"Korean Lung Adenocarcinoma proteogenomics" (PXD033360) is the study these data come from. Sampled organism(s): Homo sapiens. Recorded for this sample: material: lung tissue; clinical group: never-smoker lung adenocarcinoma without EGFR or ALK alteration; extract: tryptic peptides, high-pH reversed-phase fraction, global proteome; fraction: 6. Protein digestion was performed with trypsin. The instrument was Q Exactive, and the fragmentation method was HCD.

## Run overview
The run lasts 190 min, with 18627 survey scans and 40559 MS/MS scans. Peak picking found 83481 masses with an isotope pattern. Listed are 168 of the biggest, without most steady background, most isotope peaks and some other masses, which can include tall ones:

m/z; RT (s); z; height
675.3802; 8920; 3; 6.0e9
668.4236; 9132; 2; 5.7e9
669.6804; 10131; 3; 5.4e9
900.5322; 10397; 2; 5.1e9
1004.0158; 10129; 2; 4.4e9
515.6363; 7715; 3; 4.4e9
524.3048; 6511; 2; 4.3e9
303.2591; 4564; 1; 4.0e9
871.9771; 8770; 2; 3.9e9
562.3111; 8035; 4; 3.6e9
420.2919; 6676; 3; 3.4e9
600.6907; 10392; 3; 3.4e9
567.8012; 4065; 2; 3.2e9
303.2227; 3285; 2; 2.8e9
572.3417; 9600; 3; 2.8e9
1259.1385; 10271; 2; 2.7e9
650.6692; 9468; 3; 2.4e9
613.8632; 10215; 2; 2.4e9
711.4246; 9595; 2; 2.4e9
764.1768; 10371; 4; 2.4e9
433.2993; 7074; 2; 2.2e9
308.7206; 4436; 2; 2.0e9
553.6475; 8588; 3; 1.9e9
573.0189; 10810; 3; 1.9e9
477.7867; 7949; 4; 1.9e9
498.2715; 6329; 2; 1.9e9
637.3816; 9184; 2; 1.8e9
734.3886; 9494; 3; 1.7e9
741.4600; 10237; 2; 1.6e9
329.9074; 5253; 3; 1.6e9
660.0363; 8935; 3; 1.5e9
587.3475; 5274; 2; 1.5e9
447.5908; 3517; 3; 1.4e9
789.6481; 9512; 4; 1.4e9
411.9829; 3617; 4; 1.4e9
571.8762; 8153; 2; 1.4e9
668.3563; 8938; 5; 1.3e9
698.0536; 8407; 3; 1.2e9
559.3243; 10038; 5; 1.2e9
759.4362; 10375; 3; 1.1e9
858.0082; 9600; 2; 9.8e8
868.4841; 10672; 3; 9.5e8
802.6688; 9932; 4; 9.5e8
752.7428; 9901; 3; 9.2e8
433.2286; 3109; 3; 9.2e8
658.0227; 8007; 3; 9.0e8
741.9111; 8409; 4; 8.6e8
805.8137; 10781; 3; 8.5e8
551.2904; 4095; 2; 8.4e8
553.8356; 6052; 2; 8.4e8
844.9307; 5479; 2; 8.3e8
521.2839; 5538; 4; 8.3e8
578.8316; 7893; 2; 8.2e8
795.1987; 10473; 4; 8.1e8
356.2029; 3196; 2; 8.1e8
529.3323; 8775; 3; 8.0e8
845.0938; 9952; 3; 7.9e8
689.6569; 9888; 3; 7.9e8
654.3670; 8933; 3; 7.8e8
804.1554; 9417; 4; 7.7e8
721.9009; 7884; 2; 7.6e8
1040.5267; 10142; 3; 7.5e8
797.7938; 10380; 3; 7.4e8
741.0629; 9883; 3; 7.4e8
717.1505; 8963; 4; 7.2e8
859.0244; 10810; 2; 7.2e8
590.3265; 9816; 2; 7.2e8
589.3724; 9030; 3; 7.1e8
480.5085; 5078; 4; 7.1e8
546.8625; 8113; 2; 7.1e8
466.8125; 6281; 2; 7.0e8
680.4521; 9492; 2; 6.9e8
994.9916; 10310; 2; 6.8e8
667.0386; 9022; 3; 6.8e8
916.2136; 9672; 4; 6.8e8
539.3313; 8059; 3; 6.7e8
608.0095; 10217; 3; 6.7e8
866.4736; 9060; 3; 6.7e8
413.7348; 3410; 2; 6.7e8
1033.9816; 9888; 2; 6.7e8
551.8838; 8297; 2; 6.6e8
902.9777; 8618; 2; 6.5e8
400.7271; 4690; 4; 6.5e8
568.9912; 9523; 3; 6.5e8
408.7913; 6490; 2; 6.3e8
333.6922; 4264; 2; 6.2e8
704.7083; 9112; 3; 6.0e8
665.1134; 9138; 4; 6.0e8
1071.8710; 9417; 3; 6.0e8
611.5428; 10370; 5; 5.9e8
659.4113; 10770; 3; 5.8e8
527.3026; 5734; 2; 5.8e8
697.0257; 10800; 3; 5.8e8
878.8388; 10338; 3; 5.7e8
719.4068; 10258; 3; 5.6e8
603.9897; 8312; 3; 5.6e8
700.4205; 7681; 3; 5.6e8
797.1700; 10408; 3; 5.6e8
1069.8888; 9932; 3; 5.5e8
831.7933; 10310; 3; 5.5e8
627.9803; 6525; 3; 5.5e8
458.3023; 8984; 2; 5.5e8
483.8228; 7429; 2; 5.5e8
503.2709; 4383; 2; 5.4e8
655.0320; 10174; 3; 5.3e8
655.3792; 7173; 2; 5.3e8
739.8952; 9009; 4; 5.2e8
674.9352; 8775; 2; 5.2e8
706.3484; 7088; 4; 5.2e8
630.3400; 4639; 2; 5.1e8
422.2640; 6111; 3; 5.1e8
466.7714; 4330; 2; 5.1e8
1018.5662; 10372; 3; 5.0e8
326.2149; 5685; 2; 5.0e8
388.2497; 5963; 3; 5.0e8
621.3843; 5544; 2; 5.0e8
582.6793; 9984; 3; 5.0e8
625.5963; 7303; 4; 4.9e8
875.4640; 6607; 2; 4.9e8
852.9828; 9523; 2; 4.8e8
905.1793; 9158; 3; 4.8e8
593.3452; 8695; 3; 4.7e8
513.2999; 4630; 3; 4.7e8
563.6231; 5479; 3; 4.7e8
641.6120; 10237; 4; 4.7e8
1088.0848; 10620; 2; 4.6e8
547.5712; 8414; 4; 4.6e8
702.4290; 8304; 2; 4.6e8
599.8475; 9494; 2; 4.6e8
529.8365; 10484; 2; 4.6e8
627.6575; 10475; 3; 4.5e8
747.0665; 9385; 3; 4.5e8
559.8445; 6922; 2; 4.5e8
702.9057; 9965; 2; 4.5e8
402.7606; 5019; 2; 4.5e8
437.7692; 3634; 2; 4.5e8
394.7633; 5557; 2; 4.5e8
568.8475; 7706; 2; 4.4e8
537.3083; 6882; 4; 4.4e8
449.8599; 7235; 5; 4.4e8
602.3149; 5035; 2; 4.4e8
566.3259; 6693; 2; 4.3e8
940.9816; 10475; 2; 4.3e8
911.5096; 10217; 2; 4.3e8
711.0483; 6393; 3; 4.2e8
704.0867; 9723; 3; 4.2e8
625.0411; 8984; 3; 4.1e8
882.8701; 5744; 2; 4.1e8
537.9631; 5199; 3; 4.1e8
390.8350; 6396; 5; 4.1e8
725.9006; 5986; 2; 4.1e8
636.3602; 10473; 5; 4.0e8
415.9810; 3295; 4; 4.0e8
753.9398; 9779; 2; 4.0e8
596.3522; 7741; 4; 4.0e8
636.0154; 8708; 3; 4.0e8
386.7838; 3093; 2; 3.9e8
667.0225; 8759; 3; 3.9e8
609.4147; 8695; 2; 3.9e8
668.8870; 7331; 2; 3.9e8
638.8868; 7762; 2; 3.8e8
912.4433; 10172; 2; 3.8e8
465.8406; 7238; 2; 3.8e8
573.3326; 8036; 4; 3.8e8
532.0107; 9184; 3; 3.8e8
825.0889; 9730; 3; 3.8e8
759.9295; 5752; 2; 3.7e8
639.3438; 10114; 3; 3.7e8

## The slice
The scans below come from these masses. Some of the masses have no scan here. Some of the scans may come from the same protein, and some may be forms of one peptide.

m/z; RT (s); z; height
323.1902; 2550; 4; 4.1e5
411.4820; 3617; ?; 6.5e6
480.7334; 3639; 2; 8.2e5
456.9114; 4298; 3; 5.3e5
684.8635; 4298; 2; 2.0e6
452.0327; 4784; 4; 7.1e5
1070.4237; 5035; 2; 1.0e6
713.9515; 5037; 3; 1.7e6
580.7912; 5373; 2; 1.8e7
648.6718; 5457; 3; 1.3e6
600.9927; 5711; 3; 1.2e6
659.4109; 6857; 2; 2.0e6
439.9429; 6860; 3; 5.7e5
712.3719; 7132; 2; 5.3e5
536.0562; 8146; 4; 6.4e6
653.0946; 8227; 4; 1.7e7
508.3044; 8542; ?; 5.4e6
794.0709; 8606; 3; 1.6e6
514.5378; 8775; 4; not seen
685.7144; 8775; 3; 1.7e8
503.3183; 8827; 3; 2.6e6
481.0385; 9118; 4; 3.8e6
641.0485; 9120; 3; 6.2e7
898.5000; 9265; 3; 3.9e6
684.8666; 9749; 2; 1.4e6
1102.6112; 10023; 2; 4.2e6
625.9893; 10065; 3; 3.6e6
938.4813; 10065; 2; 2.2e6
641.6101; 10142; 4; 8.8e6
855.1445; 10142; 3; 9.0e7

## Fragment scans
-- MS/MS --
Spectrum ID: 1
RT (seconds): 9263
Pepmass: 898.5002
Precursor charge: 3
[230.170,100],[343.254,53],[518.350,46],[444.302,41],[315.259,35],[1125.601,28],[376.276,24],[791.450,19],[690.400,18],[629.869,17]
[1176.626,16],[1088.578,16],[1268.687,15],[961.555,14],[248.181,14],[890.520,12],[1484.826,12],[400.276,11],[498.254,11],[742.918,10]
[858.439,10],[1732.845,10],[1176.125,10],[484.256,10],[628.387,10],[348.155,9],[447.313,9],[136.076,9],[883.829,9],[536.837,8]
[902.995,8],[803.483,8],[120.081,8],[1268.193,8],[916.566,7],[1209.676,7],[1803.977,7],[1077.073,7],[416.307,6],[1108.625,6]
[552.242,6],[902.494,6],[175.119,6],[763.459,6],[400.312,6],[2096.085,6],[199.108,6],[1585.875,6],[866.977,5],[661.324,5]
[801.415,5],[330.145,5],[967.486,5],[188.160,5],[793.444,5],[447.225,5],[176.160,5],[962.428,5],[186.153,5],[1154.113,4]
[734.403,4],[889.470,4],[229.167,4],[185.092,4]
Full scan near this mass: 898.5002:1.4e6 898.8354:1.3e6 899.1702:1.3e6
Peptide call: [+229.1629]-ITPSYVAFTPEGERLIGDAAK[+229.1629] - secure, 99%
From: Endoplasmic reticulum chaperone BiP (HSPA5, P11021)
Peak labels: {"y1": 376.276, "y2": 447.313, "y3": 518.350, "y5": 690.400, "y6": 803.483, "y7": 916.566, "y8++": 536.837, "y10++": 629.869, "y12": 1484.826, "y12++": 742.918, "y13": 1585.875, "y13++": 793.444, "y14++": 866.977, "y15": 1803.977, "y15++": 902.494, "y18++": 1077.073, "y19++": 1125.601, "y20++": 1176.125, "b1": 343.254, "b2": 444.302, "b4": 628.387, "b5": 791.450, "b6": 890.520, "b7": 961.555, "b8": 1108.625, "b9": 1209.676, "b14++": 889.470, "b18++": 1088.578, "y12-NH3++": 734.403, "a1": 315.259, "a2": 416.307, "a5": 763.459, "int(PS)": 185.092, "int(TP)": 199.108, "int(PSY-H2O)": 330.145, "int(PSY)": 348.155, "int(PSYV)": 447.225, "F immonium": 120.081, "Y immonium": 136.076, "intact tag": 230.170, "y15++ M+1": 902.995, "y20++ M+1": 1176.626}

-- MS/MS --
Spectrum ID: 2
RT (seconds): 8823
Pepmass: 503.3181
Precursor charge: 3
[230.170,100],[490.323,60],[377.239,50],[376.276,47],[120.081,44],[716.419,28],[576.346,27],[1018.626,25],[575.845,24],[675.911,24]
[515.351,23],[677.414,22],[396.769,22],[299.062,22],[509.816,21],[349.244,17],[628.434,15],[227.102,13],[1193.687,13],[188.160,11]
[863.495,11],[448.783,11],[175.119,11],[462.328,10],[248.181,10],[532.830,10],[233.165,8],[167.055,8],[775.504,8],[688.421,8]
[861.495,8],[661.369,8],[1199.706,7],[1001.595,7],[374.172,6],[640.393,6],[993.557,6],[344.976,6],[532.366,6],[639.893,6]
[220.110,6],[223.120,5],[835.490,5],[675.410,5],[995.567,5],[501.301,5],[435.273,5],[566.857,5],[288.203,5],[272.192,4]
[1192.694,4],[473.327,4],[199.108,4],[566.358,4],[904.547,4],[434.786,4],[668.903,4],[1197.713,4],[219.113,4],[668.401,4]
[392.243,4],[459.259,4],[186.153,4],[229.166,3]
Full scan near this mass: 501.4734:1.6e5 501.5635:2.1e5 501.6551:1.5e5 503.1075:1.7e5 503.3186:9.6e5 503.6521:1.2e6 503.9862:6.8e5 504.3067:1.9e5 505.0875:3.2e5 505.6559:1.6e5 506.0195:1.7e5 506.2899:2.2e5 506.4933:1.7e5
Peptide call: [+229.1629]-FIPEFIRK[+229.1629] - secure, 99%
From: Dolichol-phosphate mannosyltransferase subunit 1 (DPM1, O60762)
Peak labels: {"y1": 376.276, "y4++": 396.769, "y6": 1018.626, "y6++": 509.816, "y7++": 566.358, "b1": 377.239, "b2": 490.323, "b4": 716.419, "b5": 863.495, "y2-NH3": 515.351, "y3-NH3": 628.434, "y4-NH3": 775.504, "y5-NH3": 904.547, "y6-NH3": 1001.595, "y6-NH3++": 501.301, "a1": 349.244, "a2": 462.328, "a4": 688.421, "a5": 835.490, "int(PE-CO)": 199.108, "int(PE)": 227.102, "int(PEF)": 374.172, "F immonium": 120.081, "intact tag": 230.170, "y7++ M+1": 566.857}

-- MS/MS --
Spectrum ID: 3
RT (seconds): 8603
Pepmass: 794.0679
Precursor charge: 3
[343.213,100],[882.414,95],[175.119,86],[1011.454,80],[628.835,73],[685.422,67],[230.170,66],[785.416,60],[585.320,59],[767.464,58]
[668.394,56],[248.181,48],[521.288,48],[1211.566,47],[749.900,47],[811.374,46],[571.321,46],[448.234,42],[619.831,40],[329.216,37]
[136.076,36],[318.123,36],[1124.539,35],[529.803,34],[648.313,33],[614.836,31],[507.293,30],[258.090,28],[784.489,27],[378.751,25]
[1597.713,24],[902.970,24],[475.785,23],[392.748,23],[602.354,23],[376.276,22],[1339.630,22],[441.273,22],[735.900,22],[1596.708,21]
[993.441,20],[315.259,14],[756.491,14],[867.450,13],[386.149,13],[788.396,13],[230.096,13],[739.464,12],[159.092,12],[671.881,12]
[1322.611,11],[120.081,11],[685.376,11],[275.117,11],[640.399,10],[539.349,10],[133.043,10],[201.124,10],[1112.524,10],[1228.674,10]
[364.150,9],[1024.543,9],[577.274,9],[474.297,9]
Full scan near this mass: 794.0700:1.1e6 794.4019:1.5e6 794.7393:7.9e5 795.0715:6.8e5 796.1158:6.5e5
Peptide call: [+229.1629]-GRLEVPC[+57.0215]QSLEAYAELC[+57.0215]R - secure, 99%
From: Mucin-5B (MUC5B, Q9HC84)
Peak labels: {"y1": 175.119, "y3": 448.234, "y4": 577.274, "y5": 648.313, "y6": 811.374, "y7": 882.414, "y8": 1011.454, "y9": 1124.539, "y10": 1211.566, "y11": 1339.630, "y13": 1596.708, "b4": 685.422, "b4++": 343.213, "b5": 784.489, "b5++": 392.748, "b6++": 441.273, "b7++": 521.288, "b8++": 585.320, "b9++": 628.835, "b10++": 685.376, "b11++": 749.900, "b12++": 785.416, "y2-NH3": 318.123, "y8-H2O": 993.441, "y11-NH3": 1322.611, "b3-NH3": 539.349, "b4-NH3": 668.394, "b5-NH3": 767.464, "b7-NH3": 1024.543, "b9-H2O++": 619.831, "a5": 756.491, "prec-NH3+++": 788.396, "int(SL)": 201.124, "int(PC[+57.0215]-CO)": 230.096, "int(PC[+57.0215])": 258.090, "int(EAY)": 364.150, "int(PC[+57.0215]Q)": 386.149, "C(cam) immonium": 133.043, "Y immonium": 136.076, "intact tag": 230.170, "y13 M+1": 1597.713}

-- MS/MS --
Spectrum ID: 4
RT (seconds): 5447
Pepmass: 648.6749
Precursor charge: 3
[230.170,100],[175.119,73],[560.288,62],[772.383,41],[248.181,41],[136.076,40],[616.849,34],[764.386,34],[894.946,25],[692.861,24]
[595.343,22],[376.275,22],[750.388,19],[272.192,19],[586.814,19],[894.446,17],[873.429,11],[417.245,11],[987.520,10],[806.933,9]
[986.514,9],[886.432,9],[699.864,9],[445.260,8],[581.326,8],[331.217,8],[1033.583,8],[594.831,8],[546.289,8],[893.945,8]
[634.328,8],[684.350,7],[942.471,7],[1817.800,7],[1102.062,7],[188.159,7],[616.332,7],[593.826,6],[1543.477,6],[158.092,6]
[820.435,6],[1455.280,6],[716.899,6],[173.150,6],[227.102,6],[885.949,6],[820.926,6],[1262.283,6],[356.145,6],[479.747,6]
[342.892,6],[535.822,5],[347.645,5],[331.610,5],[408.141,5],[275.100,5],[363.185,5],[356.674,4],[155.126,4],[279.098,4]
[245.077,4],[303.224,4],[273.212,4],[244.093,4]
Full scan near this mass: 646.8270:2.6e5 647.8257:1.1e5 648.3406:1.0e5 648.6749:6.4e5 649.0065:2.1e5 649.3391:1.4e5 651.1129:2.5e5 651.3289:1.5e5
Peptide call: [+229.1629]-TNDQNRLTPEEIER - probable, 90%
From: Endoplasmic reticulum chaperone BiP (HSPA5, P11021)
Peak labels: {"y1": 175.119, "y3": 417.245, "y4": 546.289, "y6": 772.383, "y7": 873.429, "y8": 986.514, "y11++": 692.861, "b1": 331.217, "b2": 445.260, "b3": 560.288, "b6++": 479.747, "b8++": 586.814, "b10++": 699.864, "b11++": 764.386, "b12++": 820.926, "y1-NH3": 158.092, "y11-NH3++": 684.350, "a1": 303.224, "int(PE)": 227.102, "int(DQ)": 244.093, "int(PEE)": 356.145, "intact tag": 230.170, "y8 M+1": 987.520}

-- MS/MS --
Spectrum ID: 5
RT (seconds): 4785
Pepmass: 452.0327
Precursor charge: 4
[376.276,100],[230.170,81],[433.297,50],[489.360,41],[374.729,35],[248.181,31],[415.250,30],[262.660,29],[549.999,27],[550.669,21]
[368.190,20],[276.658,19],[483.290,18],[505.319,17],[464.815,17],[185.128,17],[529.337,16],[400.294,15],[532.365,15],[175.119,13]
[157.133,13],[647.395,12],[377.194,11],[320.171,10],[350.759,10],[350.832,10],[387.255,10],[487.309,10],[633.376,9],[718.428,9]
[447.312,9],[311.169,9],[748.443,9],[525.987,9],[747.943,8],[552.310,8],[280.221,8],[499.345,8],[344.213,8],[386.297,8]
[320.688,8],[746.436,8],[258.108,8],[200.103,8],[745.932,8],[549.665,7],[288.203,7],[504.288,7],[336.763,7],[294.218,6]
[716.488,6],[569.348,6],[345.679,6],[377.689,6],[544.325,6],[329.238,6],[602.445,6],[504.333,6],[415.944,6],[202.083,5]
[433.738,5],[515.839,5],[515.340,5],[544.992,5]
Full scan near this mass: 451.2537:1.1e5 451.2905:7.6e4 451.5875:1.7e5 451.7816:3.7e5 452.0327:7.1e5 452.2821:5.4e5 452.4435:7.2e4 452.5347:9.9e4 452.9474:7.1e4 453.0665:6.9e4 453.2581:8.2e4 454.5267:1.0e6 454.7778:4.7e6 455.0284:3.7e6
Peptide call: [+229.1629]-K[+229.1629]LVEESREK[+229.1629] - secure, 99%
From: Ras suppressor protein 1 (RSU1, Q15404)
Peak labels: {"y1": 376.276, "y2": 505.319, "y4++": 374.729, "b1++": 294.218, "b2++": 350.759, "b3++": 400.294, "b4++": 464.815, "b5++": 529.337, "y2-H2O": 487.309, "intact tag": 230.170}

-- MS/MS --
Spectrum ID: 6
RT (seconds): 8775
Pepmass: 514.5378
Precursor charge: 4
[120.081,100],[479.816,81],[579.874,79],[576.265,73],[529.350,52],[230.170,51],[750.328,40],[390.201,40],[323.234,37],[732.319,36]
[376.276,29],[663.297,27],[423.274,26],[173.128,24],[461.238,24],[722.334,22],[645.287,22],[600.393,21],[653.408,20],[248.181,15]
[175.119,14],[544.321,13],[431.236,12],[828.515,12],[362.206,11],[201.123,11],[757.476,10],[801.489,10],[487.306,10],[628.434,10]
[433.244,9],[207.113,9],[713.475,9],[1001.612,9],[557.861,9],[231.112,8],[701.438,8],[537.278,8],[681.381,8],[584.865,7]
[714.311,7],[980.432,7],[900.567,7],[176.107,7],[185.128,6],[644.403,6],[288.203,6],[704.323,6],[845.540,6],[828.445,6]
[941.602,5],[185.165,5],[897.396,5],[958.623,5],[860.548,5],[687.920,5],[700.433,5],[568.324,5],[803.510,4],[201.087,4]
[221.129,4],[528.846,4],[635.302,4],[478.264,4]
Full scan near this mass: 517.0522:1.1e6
Peptide call: [+229.1629]-C[+57.0215]ADSSFTVLAELRK[+229.1629] - secure, 99%
From: Mucin-5B (MUC5B, Q9HC84)
Peak labels: {"y1": 376.276, "y3++": 323.234, "y5": 845.540, "y5++": 423.274, "y6": 958.623, "y6++": 479.816, "y7++": 529.350, "y8++": 579.874, "y9++": 653.408, "b1": 390.201, "b2": 461.238, "b3": 576.265, "b4": 663.297, "b5": 750.328, "b6": 897.396, "y3-NH3": 628.434, "y4-NH3": 757.476, "y5-NH3": 828.515, "y6-NH3": 941.602, "y9-H2O++": 644.403, "y10-H2O++": 687.920, "b4-H2O": 645.287, "b5-H2O": 732.319, "b7-H2O": 980.432, "a1": 362.206, "a2": 433.244, "a4": 635.302, "a5": 722.334, "int(TV-CO)": 173.128, "int(LA)": 185.128, "int(AE)": 201.087, "int(TV)": 201.123, "F immonium": 120.081, "intact tag": 230.170}

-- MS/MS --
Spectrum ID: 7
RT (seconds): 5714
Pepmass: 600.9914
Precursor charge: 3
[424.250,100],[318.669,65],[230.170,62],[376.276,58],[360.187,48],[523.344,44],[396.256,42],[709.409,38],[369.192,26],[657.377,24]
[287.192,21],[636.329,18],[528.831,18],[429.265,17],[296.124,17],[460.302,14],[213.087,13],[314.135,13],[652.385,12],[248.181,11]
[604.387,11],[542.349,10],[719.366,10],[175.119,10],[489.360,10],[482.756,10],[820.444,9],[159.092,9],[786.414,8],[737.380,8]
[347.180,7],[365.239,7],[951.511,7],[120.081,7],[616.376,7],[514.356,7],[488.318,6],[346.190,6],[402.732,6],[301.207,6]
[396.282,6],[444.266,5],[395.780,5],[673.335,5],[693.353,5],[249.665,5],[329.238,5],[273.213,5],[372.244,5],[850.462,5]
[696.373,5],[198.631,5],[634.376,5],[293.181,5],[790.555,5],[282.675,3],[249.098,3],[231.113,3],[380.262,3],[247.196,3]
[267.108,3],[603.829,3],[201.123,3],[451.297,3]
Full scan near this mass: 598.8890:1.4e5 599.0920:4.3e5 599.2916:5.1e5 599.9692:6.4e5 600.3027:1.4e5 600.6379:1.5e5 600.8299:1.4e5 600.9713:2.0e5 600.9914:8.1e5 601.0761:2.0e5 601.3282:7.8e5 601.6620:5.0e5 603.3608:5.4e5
Peptide call: [+229.1629]-GHPDTLNQGEFK[+229.1629] - secure, 99%
From: Protein S100-A9 (S100A9, P06702)
Peak labels: {"y1": 376.276, "y2": 523.344, "y3": 652.385, "y4": 709.409, "y6": 951.511, "b1": 287.192, "b2": 424.250, "b4": 636.329, "b4++": 318.669, "b5": 737.380, "b5++": 369.192, "b6": 850.462, "b7++": 482.756, "y3-H2O": 634.376, "y5-NH3": 820.444, "b5-H2O": 719.366, "b5-H2O++": 360.187, "a2": 396.256, "int(PD)": 213.087, "int(PDT-H2O)": 296.124, "int(PDT)": 314.135, "F immonium": 120.081, "intact tag": 230.170}

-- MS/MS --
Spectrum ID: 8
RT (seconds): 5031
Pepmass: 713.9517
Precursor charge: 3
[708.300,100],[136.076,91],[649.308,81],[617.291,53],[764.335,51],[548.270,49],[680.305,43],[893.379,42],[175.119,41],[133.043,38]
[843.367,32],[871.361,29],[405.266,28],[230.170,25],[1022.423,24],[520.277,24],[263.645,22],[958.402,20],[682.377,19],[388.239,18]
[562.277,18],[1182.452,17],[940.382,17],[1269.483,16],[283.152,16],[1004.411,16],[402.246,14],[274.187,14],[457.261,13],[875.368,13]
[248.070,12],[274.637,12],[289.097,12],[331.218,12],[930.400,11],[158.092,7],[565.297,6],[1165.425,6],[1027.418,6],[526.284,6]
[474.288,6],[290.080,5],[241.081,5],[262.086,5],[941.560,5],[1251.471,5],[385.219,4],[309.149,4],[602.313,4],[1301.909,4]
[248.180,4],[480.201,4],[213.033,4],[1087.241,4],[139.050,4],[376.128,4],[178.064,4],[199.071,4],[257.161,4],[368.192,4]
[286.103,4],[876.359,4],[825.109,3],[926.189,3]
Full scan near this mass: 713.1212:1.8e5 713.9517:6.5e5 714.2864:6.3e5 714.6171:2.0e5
Peptide call: [+229.1629]-TGC[+57.0215]C[+57.0215]YSC[+57.0215]EEDSC[+57.0215]QVR - secure, 99%
From: Mucin-5B (MUC5B, Q9HC84)
Peak labels: {"y1": 175.119, "y2": 274.187, "y3": 402.246, "y4": 562.277, "y5": 649.308, "y6": 764.335, "y7": 893.379, "y8": 1022.423, "y9": 1182.452, "y10": 1269.483, "b1": 331.218, "b2": 388.239, "b3": 548.270, "b4": 708.300, "b5": 871.361, "b6": 958.402, "y1-NH3": 158.092, "y2-NH3": 257.161, "y3-NH3": 385.219, "y7-H2O": 875.368, "y7-NH3": 876.359, "y8-H2O": 1004.411, "y9-NH3": 1165.425, "y10-H2O": 1251.471, "b6-H2O": 940.382, "a3": 520.277, "a4": 680.305, "a5": 843.367, "a6": 930.400, "int(SC[+57.0215])": 248.070, "int(C[+57.0215]E-CO)": 262.086, "int(C[+57.0215]Q)": 289.097, "int(C[+57.0215]E)": 290.080, "int(SC[+57.0215]Q)": 376.128, "C(cam) immonium": 133.043, "Y immonium": 136.076, "intact tag": 230.170}

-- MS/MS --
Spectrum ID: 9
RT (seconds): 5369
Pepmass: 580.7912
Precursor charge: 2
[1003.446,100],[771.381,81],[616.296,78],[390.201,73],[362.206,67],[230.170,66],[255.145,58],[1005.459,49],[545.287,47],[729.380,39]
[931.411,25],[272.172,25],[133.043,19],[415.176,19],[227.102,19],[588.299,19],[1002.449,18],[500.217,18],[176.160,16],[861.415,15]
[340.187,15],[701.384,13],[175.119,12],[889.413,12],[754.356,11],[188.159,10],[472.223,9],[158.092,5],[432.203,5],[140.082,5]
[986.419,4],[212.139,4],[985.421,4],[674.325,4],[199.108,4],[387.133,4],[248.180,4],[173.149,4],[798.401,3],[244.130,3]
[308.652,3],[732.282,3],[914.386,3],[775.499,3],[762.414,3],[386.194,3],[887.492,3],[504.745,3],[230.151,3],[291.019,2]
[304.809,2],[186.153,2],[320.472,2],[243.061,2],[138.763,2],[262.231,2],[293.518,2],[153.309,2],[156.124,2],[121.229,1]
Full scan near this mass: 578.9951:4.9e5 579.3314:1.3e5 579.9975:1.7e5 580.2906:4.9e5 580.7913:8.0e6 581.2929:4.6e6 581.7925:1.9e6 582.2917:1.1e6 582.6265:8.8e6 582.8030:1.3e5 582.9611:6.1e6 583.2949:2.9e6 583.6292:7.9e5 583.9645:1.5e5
Peptide call: [+229.1629]-C[+57.0215]PELC[+57.0215]PR - secure, 99%
From: Mucin-5B (MUC5B, Q9HC84)
Peak labels: {"y1": 175.119, "y2": 272.172, "y3": 432.203, "y4": 545.287, "y5": 674.325, "y6": 771.381, "y6++": 386.194, "b1": 390.201, "b3": 616.296, "b4": 729.380, "b5": 889.413, "y1-NH3": 158.092, "y2-NH3": 255.145, "y3-NH3": 415.176, "y6-NH3": 754.356, "a1": 362.206, "a3": 588.299, "a4": 701.384, "a5": 861.415, "int(PE-CO)": 199.108, "int(PE)": 227.102, "int(PEL)": 340.187, "int(PELC[+57.0215])": 500.217, "C(cam) immonium": 133.043, "intact tag": 230.170}

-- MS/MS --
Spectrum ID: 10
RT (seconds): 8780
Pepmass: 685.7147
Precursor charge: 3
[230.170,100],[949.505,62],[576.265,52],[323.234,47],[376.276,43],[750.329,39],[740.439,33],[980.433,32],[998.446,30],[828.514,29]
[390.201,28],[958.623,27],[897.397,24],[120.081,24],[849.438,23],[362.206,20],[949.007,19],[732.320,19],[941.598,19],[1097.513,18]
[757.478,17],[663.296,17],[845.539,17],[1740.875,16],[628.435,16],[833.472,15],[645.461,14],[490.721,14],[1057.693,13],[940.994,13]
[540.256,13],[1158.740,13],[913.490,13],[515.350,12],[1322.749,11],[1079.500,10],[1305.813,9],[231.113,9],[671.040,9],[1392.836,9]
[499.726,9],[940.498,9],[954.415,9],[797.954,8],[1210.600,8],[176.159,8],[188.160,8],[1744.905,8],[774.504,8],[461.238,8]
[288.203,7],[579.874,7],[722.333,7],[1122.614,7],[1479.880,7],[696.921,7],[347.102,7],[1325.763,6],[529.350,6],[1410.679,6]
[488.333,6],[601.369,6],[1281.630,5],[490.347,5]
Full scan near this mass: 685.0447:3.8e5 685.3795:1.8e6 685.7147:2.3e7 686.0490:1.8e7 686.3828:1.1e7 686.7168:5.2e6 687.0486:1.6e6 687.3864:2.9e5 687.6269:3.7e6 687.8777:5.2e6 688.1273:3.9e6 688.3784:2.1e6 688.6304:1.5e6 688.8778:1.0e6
Same neutral mass as scan 6, in a different charge state and at about the same time. The peaks in common include that scan's b5, b6, y1, y3++, y5, y6, y7++ and y8++.
Peptide call: [+229.1629]-C[+57.0215]ADSSFTVLAELRK[+229.1629] - secure, 99%
From: Mucin-5B (MUC5B, Q9HC84)
Peak labels: {"y1": 376.276, "y3": 645.461, "y3++": 323.234, "y4": 774.504, "y5": 845.539, "y6": 958.623, "y7": 1057.693, "y7++": 529.350, "y8": 1158.740, "y8++": 579.874, "y9": 1305.813, "y10": 1392.836, "y10++": 696.921, "y11": 1479.880, "y11++": 740.439, "y12++": 797.954, "y13++": 833.472, "b1": 390.201, "b2": 461.238, "b3": 576.265, "b4": 663.296, "b5": 750.329, "b6": 897.397, "b7": 998.446, "b8": 1097.513, "b9": 1210.600, "b10": 1281.630, "b11": 1410.679, "y2-NH3": 515.350, "y3-NH3": 628.435, "y4-NH3": 757.478, "y5-NH3": 828.514, "y6-NH3": 941.598, "b5-H2O": 732.320, "b7-H2O": 980.433, "b8-H2O": 1079.500, "a1": 362.206, "a5": 722.333, "F immonium": 120.081, "intact tag": 230.170}

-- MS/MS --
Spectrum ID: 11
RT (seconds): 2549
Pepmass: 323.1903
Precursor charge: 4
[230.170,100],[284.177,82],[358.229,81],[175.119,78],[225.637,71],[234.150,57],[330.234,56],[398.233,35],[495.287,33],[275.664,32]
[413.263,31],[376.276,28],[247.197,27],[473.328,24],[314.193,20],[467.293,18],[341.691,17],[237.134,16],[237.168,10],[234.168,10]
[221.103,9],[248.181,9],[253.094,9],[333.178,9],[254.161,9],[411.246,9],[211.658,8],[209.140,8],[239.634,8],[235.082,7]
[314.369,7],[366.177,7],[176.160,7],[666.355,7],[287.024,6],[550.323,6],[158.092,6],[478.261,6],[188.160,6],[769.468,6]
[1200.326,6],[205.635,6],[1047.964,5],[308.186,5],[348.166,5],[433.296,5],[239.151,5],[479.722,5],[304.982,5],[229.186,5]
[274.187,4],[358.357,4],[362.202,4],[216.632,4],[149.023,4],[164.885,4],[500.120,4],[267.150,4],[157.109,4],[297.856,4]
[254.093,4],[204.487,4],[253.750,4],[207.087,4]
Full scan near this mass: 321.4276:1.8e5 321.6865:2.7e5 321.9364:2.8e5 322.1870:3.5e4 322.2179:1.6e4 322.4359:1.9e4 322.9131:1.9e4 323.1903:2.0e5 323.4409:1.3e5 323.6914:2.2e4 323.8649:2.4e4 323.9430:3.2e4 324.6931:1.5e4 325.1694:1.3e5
Peptide call: [+229.1629]-QHLDHVRR - probable, 90%
From: Trans-3-hydroxy-L-proline dehydratase (L3HYPDH, Q96EM0)
Peak labels: {"y1": 175.119, "y4++": 284.177, "y5++": 341.691, "y6++": 398.233, "b1": 358.229, "b2": 495.287, "b4++": 362.202, "y1-H2O": 157.109, "y1-NH3": 158.092, "y2-NH3": 314.193, "y3-NH3": 413.263, "y4-NH3": 550.323, "y4-NH3++": 275.664, "y5-NH3++": 333.178, "b2-NH3": 478.261, "b2-NH3++": 239.634, "a1": 330.234, "a2": 467.293, "int(HV-CO)": 209.140, "int(HV)": 237.134, "int(DH)": 253.094, "int(HLD)": 366.177, "intact tag": 230.170}

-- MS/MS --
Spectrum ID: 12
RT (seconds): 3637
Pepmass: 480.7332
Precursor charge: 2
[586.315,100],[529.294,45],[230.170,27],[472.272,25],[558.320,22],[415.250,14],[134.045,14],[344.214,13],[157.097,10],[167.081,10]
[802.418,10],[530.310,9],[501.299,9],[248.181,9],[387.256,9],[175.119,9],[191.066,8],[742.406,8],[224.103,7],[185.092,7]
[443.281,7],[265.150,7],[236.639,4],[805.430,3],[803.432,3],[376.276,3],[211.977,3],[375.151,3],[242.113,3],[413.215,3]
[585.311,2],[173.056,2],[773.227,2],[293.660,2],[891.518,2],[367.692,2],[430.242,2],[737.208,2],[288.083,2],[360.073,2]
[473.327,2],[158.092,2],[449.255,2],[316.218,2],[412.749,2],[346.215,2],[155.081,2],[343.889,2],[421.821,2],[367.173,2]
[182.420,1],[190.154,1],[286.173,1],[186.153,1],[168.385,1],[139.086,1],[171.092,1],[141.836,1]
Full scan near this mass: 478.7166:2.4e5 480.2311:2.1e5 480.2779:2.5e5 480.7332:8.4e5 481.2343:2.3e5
Peptide call: [+229.1629]-GGAGGGPSGD - secure, 99%
From: Neurogranin (NRGN, Q92686)
Peak labels: {"y1": 134.045, "y2": 191.066, "y4": 375.151, "b2": 344.214, "b3": 415.250, "b4": 472.272, "b5": 529.294, "b6": 586.315, "y2-H2O": 173.056, "a2": 316.218, "a3": 387.256, "a5": 501.299, "a6": 558.320, "int(GP)": 155.081, "int(PS-CO)": 157.097, "int(PS-H2O)": 167.081, "int(PS)": 185.092, "int(GPS-H2O)": 224.103, "int(GPS)": 242.113, "intact tag": 230.170}

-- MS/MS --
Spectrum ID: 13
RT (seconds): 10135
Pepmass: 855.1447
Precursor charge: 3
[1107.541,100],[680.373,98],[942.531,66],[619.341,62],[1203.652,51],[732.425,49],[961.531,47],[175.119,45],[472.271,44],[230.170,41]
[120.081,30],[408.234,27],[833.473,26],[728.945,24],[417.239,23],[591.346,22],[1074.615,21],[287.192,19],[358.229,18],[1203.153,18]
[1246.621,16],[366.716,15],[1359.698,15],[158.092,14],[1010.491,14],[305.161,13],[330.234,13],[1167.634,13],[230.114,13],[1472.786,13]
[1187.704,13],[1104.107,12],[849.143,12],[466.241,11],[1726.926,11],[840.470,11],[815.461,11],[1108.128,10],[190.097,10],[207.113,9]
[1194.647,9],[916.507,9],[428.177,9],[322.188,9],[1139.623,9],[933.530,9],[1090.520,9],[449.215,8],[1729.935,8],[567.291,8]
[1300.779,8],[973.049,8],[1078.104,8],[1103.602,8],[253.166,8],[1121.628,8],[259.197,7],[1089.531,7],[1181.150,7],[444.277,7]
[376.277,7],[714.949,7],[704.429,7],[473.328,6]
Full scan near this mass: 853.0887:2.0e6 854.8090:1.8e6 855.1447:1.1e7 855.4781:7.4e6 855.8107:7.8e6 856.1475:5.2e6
Peptide call: [+229.1629]-GANFLTQILLRPGASDLTGSFR - secure, 99%
From: Dolichol-phosphate mannosyltransferase subunit 1 (DPM1, O60762)
Peak labels: {"y1": 175.119, "y2": 322.188, "y4": 466.241, "y5": 567.291, "y6": 680.373, "y10": 1010.491, "y11": 1107.541, "y17++": 916.507, "y18++": 973.049, "y20++": 1103.602, "b1": 287.192, "b2": 358.229, "b3": 472.271, "b4": 619.341, "b5": 732.425, "b6": 833.473, "b7": 961.531, "b8": 1074.615, "b9": 1187.704, "b10": 1300.779, "b11++": 728.945, "b16++": 942.531, "b19++": 1078.104, "b20++": 1121.628, "y1-NH3": 158.092, "y2-NH3": 305.161, "y4-NH3": 449.215, "y11-H2O": 1089.531, "y11-NH3": 1090.520, "y12-NH3": 1246.621, "y13-NH3": 1359.698, "y14-NH3": 1472.786, "b6-H2O": 815.461, "b16-H2O++": 933.530, "a1": 259.197, "a2": 330.234, "a3": 444.277, "a4": 591.346, "a5": 704.429, "prec-H2O+++": 849.143, "int(TQ)": 230.114, "int(PGASD)": 428.177, "F immonium": 120.081, "intact tag": 230.170, "y20++ M+1": 1104.107}

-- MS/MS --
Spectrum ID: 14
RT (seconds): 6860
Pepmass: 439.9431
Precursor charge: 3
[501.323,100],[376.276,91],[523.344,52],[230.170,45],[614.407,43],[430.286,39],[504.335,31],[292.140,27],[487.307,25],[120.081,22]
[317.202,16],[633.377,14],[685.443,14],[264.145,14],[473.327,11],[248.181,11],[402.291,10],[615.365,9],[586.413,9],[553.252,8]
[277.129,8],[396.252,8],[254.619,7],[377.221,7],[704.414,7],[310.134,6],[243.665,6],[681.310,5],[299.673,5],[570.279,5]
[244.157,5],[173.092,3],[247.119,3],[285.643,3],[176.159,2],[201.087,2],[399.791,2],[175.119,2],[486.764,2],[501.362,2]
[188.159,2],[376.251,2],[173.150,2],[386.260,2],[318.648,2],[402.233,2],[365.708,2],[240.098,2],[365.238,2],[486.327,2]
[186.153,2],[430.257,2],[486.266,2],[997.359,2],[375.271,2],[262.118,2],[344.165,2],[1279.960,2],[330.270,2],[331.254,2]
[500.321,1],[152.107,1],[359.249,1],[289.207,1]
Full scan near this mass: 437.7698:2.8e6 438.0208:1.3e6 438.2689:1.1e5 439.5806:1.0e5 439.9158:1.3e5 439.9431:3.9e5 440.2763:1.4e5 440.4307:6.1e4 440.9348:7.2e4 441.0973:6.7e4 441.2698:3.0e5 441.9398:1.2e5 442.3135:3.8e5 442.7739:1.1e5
Peptide call: [+229.1629]-SLALAEQK[+229.1629] - secure, 99%
From: TRAF3-interacting JNK-activating modulator (TRAF3IP3, Q9Y228)
Peak labels: {"y1": 376.276, "y2": 504.335, "y3": 633.377, "y4": 704.414, "b1": 317.202, "b2": 430.286, "b3": 501.323, "b4": 614.407, "b5": 685.443, "y1-NH3": 359.249, "y2-H2O": 486.327, "y2-NH3": 487.307, "y2-NH3++": 244.157, "y3-H2O": 615.365, "a1": 289.207, "a2": 402.291, "a3": 473.327, "a4": 586.413, "int(AE-CO)": 173.092, "int(AE)": 201.087, "intact tag": 230.170}

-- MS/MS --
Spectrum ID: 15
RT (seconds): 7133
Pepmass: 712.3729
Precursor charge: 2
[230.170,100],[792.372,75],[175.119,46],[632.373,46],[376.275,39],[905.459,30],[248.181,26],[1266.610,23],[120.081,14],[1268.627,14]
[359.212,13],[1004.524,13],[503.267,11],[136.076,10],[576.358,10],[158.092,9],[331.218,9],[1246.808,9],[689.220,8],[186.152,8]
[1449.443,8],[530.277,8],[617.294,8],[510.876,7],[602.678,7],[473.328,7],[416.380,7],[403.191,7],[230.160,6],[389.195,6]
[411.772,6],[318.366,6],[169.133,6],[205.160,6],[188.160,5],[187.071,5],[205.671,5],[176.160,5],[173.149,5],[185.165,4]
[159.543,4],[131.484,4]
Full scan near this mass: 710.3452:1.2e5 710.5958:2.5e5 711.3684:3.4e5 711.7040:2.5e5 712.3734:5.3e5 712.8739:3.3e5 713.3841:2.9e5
Peptide call: [+229.1629]-EGNFDIVSGTR - probable, 85%
From: Dolichol-phosphate mannosyltransferase subunit 1 (DPM1, O60762)
Peak labels: {"y1": 175.119, "y6": 632.373, "b1": 359.212, "b3": 530.277, "b5": 792.372, "b6": 905.459, "b7": 1004.524, "y1-NH3": 158.092, "y4-NH3": 403.191, "a1": 331.218, "F immonium": 120.081, "intact tag": 230.170}

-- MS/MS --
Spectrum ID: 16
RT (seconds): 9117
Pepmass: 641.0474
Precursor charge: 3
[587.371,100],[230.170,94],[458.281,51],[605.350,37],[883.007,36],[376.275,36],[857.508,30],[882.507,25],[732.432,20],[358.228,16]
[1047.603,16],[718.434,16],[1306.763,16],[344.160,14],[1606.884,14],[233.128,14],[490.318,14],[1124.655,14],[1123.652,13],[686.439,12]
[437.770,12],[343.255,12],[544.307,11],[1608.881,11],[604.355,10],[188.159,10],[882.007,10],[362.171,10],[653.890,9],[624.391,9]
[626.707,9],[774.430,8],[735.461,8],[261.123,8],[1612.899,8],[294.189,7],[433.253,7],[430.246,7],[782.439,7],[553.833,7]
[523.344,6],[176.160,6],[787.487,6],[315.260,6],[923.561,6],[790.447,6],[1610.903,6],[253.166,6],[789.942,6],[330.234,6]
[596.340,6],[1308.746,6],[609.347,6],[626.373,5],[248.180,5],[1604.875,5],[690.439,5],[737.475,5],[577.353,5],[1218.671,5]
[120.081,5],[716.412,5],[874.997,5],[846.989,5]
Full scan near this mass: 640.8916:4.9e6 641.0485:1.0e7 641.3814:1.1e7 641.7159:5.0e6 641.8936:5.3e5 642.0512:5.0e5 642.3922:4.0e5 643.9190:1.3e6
Peptide call: [+229.1629]-LDFLRPYTVPNK[+229.1629] - secure, 99%
From: Proteasome subunit beta type-7 (PSMB7, Q99436)
Peak labels: {"y1": 376.275, "y2": 490.318, "y3": 587.371, "y3++": 294.189, "y4": 686.439, "y5": 787.487, "y7": 1047.603, "y10++": 732.432, "y11++": 789.942, "b1": 343.255, "b2": 458.281, "b3": 605.350, "b4": 718.434, "b5++": 437.770, "b10++": 716.412, "b5-NH3": 857.508, "b8-NH3": 1218.671, "b8-H2O++": 609.347, "a1": 315.260, "a3": 577.353, "a4": 690.439, "int(PY-CO)": 233.128, "int(PY)": 261.123, "int(PYT-H2O)": 344.160, "int(PYT)": 362.171, "F immonium": 120.081, "intact tag": 230.170, "y11++ M+1": 790.447}

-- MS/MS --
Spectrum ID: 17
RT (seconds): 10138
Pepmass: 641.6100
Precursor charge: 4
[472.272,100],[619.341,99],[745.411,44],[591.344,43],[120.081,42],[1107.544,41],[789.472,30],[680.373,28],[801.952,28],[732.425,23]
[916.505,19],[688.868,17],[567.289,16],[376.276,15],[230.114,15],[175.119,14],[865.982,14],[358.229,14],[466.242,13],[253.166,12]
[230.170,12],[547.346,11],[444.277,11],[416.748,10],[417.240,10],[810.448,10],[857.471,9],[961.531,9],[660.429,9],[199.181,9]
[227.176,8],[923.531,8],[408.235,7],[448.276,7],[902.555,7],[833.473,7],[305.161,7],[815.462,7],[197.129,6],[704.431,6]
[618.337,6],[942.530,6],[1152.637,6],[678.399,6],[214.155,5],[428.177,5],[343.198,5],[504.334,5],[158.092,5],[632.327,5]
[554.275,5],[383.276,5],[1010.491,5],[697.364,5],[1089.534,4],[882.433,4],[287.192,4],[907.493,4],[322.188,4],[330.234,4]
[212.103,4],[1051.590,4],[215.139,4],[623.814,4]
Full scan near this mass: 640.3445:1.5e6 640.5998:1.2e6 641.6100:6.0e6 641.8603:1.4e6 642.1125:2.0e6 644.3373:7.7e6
Same neutral mass as scan 13, in a different charge state and at about the same time. Shared peaks include that scan's y1, y2, y4, y5, y6, y10, y11 and y17++.
Peptide call: [+229.1629]-GANFLTQILLRPGASDLTGSFR - secure, 99%
From: Dolichol-phosphate mannosyltransferase subunit 1 (DPM1, O60762)
Peak labels: {"y1": 175.119, "y2": 322.188, "y4": 466.242, "y5": 567.289, "y6": 680.373, "y8": 882.433, "y10": 1010.491, "y11": 1107.544, "y11++": 554.275, "y12++": 632.327, "y13++": 688.868, "y14++": 745.411, "y15++": 801.952, "y16++": 865.982, "y17++": 916.505, "b1": 287.192, "b2": 358.229, "b3": 472.272, "b4": 619.341, "b5": 732.425, "b6": 833.473, "b7": 961.531, "b16++": 942.530, "y1-NH3": 158.092, "y2-NH3": 305.161, "y11-H2O": 1089.534, "y12-NH3++": 623.814, "y16-NH3++": 857.471, "y17-H2O++": 907.493, "b6-H2O": 815.462, "a2": 330.234, "a3": 444.277, "a4": 591.344, "a5": 704.431, "int(LT-H2O)": 197.129, "int(IL-CO)": 199.181, "int(TQ-H2O)": 212.103, "int(LT)": 215.139, "int(IL)": 227.176, "int(TQ)": 230.114, "int(LTQ)": 343.198, "int(LLR)": 383.276, "int(PGASD)": 428.177, "F immonium": 120.081, "intact tag": 230.170}

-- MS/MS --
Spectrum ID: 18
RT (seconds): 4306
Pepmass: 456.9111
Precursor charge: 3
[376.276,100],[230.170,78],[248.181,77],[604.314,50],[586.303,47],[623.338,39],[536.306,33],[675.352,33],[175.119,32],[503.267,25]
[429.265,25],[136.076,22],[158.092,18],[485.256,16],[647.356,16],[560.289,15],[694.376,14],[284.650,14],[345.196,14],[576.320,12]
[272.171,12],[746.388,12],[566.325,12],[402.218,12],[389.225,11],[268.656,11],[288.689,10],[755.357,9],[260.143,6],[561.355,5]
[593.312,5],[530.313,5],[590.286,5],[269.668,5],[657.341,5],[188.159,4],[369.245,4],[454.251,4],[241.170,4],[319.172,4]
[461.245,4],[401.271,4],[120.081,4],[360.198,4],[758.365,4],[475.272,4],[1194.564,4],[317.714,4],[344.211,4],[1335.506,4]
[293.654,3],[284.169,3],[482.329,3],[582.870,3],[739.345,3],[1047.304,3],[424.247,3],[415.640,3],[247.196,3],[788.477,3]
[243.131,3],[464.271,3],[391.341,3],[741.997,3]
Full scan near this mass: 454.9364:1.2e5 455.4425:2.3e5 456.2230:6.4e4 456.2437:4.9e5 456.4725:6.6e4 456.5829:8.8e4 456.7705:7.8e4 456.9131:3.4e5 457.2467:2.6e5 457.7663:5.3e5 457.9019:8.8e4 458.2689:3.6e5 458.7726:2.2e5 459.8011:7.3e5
Peptide call: [+229.1629]-DGTTAASC[+57.0215]K[+229.1629] - secure, 99%
From: Mucin-5B (MUC5B, Q9HC84)
Peak labels: {"y1": 376.276, "y2": 536.306, "y2++": 268.656, "y3": 623.338, "y4": 694.376, "b1": 345.196, "b2": 402.218, "b3": 503.267, "b4": 604.314, "b5": 675.352, "b6": 746.388, "y2-NH3++": 260.143, "b3-H2O": 485.256, "b4-H2O": 586.303, "b5-H2O": 657.341, "a3": 475.272, "a4": 576.320, "a5": 647.356, "intact tag": 230.170}

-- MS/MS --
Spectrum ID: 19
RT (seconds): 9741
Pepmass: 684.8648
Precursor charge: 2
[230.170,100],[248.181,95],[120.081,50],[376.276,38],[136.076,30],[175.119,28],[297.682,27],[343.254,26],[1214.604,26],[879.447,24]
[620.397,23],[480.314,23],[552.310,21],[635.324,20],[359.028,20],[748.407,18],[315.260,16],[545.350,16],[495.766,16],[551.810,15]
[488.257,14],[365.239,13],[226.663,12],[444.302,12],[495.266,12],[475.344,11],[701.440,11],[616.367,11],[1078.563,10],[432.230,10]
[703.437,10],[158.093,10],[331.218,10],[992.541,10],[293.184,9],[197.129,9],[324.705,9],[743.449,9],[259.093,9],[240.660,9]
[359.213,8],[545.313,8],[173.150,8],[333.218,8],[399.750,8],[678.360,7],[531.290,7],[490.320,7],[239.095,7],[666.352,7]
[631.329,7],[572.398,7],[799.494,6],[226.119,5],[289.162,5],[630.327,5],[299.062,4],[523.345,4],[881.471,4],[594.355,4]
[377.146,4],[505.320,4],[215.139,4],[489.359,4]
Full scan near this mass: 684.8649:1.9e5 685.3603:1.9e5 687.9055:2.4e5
Peptide call: [+229.1629]-EEFIMLMAR - secure, 99%
From: Protein S100-A9 (S100A9, P06702)
Peak labels: {"y1": 175.119, "y7": 881.471, "b1": 359.213, "b2": 488.257, "b3": 635.324, "b4": 748.407, "b5": 879.447, "b6": 992.541, "y1-NH3": 158.093, "a1": 331.218, "F immonium": 120.081, "intact tag": 230.170}

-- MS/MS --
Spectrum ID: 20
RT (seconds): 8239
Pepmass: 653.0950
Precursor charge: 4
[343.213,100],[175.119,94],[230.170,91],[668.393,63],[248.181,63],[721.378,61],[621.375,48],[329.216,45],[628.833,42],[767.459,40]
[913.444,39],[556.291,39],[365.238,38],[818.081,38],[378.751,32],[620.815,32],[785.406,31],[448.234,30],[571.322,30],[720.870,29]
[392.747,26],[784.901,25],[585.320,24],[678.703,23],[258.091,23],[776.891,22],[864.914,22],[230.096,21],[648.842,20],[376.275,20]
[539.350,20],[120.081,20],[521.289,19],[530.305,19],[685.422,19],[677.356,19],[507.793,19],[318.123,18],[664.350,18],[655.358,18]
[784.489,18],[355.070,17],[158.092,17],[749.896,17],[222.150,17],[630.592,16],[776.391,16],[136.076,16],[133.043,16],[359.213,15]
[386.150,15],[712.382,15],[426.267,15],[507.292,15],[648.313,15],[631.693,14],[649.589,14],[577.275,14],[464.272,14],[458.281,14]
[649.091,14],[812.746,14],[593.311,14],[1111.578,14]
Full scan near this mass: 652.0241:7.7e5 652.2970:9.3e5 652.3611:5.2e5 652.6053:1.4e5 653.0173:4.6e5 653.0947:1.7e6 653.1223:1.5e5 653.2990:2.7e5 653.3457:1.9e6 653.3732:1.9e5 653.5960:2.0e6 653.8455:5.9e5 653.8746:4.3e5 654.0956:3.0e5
Peptide call: [+229.1629]-GRLEVPC[+57.0215]QSLEAYAELC[+57.0215]RAR at M+2 - probable, 90%
From: Mucin-5B (MUC5B, Q9HC84)
Peak labels: {"y1": 175.119, "b2++": 222.150, "b4": 685.422, "b4++": 343.213, "b5": 784.489, "b5++": 392.747, "b7++": 521.289, "b8++": 585.320, "b9++": 628.833, "b11++": 749.896, "y1-NH3": 158.092, "b2-NH3": 426.267, "b3-NH3": 539.350, "b4-NH3": 668.393, "b5-NH3": 767.459, "int(PC[+57.0215]Q)": 386.150, "C(cam) immonium": 133.043, "Y immonium": 136.076, "intact tag": 230.170}

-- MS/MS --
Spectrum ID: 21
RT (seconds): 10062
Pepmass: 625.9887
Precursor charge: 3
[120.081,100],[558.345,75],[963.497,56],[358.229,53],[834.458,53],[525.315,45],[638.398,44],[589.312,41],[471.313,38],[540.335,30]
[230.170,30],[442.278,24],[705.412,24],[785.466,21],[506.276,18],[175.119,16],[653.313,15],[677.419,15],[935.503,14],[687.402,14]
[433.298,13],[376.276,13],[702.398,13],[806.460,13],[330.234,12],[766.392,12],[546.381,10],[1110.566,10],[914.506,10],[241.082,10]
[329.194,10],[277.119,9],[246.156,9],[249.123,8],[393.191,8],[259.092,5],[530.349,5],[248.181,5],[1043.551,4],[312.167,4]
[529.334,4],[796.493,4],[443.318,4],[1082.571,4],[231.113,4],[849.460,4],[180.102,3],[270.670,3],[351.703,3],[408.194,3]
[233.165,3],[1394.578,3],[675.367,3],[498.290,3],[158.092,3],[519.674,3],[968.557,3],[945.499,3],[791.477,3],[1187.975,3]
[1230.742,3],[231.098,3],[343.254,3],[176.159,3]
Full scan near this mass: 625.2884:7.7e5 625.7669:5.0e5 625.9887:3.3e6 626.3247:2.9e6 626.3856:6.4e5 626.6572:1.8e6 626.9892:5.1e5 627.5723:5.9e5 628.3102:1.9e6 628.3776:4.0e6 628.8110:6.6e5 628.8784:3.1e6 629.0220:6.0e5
Peptide call: [+229.1629]-QLSFEEFIM[+15.9949]LM[+15.9949]AR - secure, 99%
From: Protein S100-A9 (S100A9, P06702)
Peak labels: {"y1": 175.119, "y2": 246.156, "y3": 393.191, "y4": 506.276, "y5": 653.313, "y6": 766.392, "b1": 358.229, "b2": 471.313, "b3": 558.345, "b4": 705.412, "b5": 834.458, "b6": 963.497, "b7": 1110.566, "y1-NH3": 158.092, "y3-CH4SO": 329.194, "y4-CH4SO": 442.278, "y5-CH4SO": 589.312, "y6-CH4SO": 702.398, "y7-CH4SO": 849.460, "b3-H2O": 540.335, "b4-H2O": 687.402, "a1": 330.234, "a2": 443.318, "a3": 530.349, "a4": 677.419, "a5": 806.460, "a6": 935.503, "a7": 1082.571, "int(EE-CO)": 231.098, "int(EE-H2O)": 241.082, "int(FE-CO)": 249.123, "int(EE)": 259.092, "int(FE)": 277.119, "int(FIM[+15.9949])": 408.194, "F immonium": 120.081, "intact tag": 230.170}

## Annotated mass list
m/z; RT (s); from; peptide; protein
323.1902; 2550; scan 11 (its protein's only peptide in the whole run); [+229.1629]-QHLDHVRR; L3HYPDH (rests on one peptide)
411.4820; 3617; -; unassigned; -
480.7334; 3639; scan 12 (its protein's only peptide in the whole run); [+229.1629]-GGAGGGPSGD; NRGN (rests on one peptide)
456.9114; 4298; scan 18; [+229.1629]-DGTTAASC[+57.0215]K[+229.1629]; MUC5B
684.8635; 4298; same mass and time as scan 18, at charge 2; [+229.1629]-DGTTAASC[+57.0215]K[+229.1629]; MUC5B
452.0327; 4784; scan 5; [+229.1629]-K[+229.1629]LVEESREK[+229.1629]; RSU1
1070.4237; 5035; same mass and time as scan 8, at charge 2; [+229.1629]-TGC[+57.0215]C[+57.0215]YSC[+57.0215]EEDSC[+57.0215]QVR; MUC5B
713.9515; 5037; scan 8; [+229.1629]-TGC[+57.0215]C[+57.0215]YSC[+57.0215]EEDSC[+57.0215]QVR; MUC5B
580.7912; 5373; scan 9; [+229.1629]-C[+57.0215]PELC[+57.0215]PR; MUC5B
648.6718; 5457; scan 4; [+229.1629]-TNDQNRLTPEEIER; HSPA5
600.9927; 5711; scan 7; [+229.1629]-GHPDTLNQGEFK[+229.1629]; S100A9
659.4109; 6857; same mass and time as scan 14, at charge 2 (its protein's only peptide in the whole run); [+229.1629]-SLALAEQK[+229.1629]; TRAF3IP3 (rests on one peptide)
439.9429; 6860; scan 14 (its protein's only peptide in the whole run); [+229.1629]-SLALAEQK[+229.1629]; TRAF3IP3 (rests on one peptide)
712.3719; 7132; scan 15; [+229.1629]-EGNFDIVSGTR; DPM1
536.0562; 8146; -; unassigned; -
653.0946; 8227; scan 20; [+229.1629]-GRLEVPC[+57.0215]QSLEAYAELC[+57.0215]RAR at M+2; MUC5B
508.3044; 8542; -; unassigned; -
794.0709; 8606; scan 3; [+229.1629]-GRLEVPC[+57.0215]QSLEAYAELC[+57.0215]R; MUC5B
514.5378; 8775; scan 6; [+229.1629]-C[+57.0215]ADSSFTVLAELRK[+229.1629]; MUC5B
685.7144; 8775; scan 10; [+229.1629]-C[+57.0215]ADSSFTVLAELRK[+229.1629]; MUC5B
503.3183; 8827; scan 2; [+229.1629]-FIPEFIRK[+229.1629]; DPM1
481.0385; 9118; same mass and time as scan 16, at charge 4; [+229.1629]-LDFLRPYTVPNK[+229.1629]; PSMB7
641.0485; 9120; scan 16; [+229.1629]-LDFLRPYTVPNK[+229.1629]; PSMB7
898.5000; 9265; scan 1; [+229.1629]-ITPSYVAFTPEGERLIGDAAK[+229.1629]; HSPA5
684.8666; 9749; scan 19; [+229.1629]-EEFIMLMAR; S100A9
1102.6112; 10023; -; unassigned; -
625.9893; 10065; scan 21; [+229.1629]-QLSFEEFIM[+15.9949]LM[+15.9949]AR; S100A9
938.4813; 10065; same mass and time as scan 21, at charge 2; [+229.1629]-QLSFEEFIM[+15.9949]LM[+15.9949]AR; S100A9
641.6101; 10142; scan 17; [+229.1629]-GANFLTQILLRPGASDLTGSFR; DPM1
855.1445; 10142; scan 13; [+229.1629]-GANFLTQILLRPGASDLTGSFR; DPM1

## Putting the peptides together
- Scans 1 and 4: 2 peptides of Endoplasmic reticulum chaperone BiP (HSPA5, P11021). These scans cover residues 61-81 and 527-540 of its 654 residues.
- Scans 2, 13, 15 and 17: 3 peptides of Dolichol-phosphate mannosyltransferase subunit 1 (DPM1, O60762). These scans cover residues 127-134, 137-147 and 167-188 of its 260 residues.
- Scans 3, 6, 8, 9, 10, 18 and 20: 6 peptides of Mucin-5B (MUC5B, Q9HC84). These scans cover residues 321-327, 455-468, 5236-5244, 5322-5341 and 5647-5661 of its 5762 residues.
- Scans 7, 19 and 21: 3 peptides of Protein S100-A9 (S100A9, P06702). These scans cover residues 27-38 and 73-85 of its 114 residues.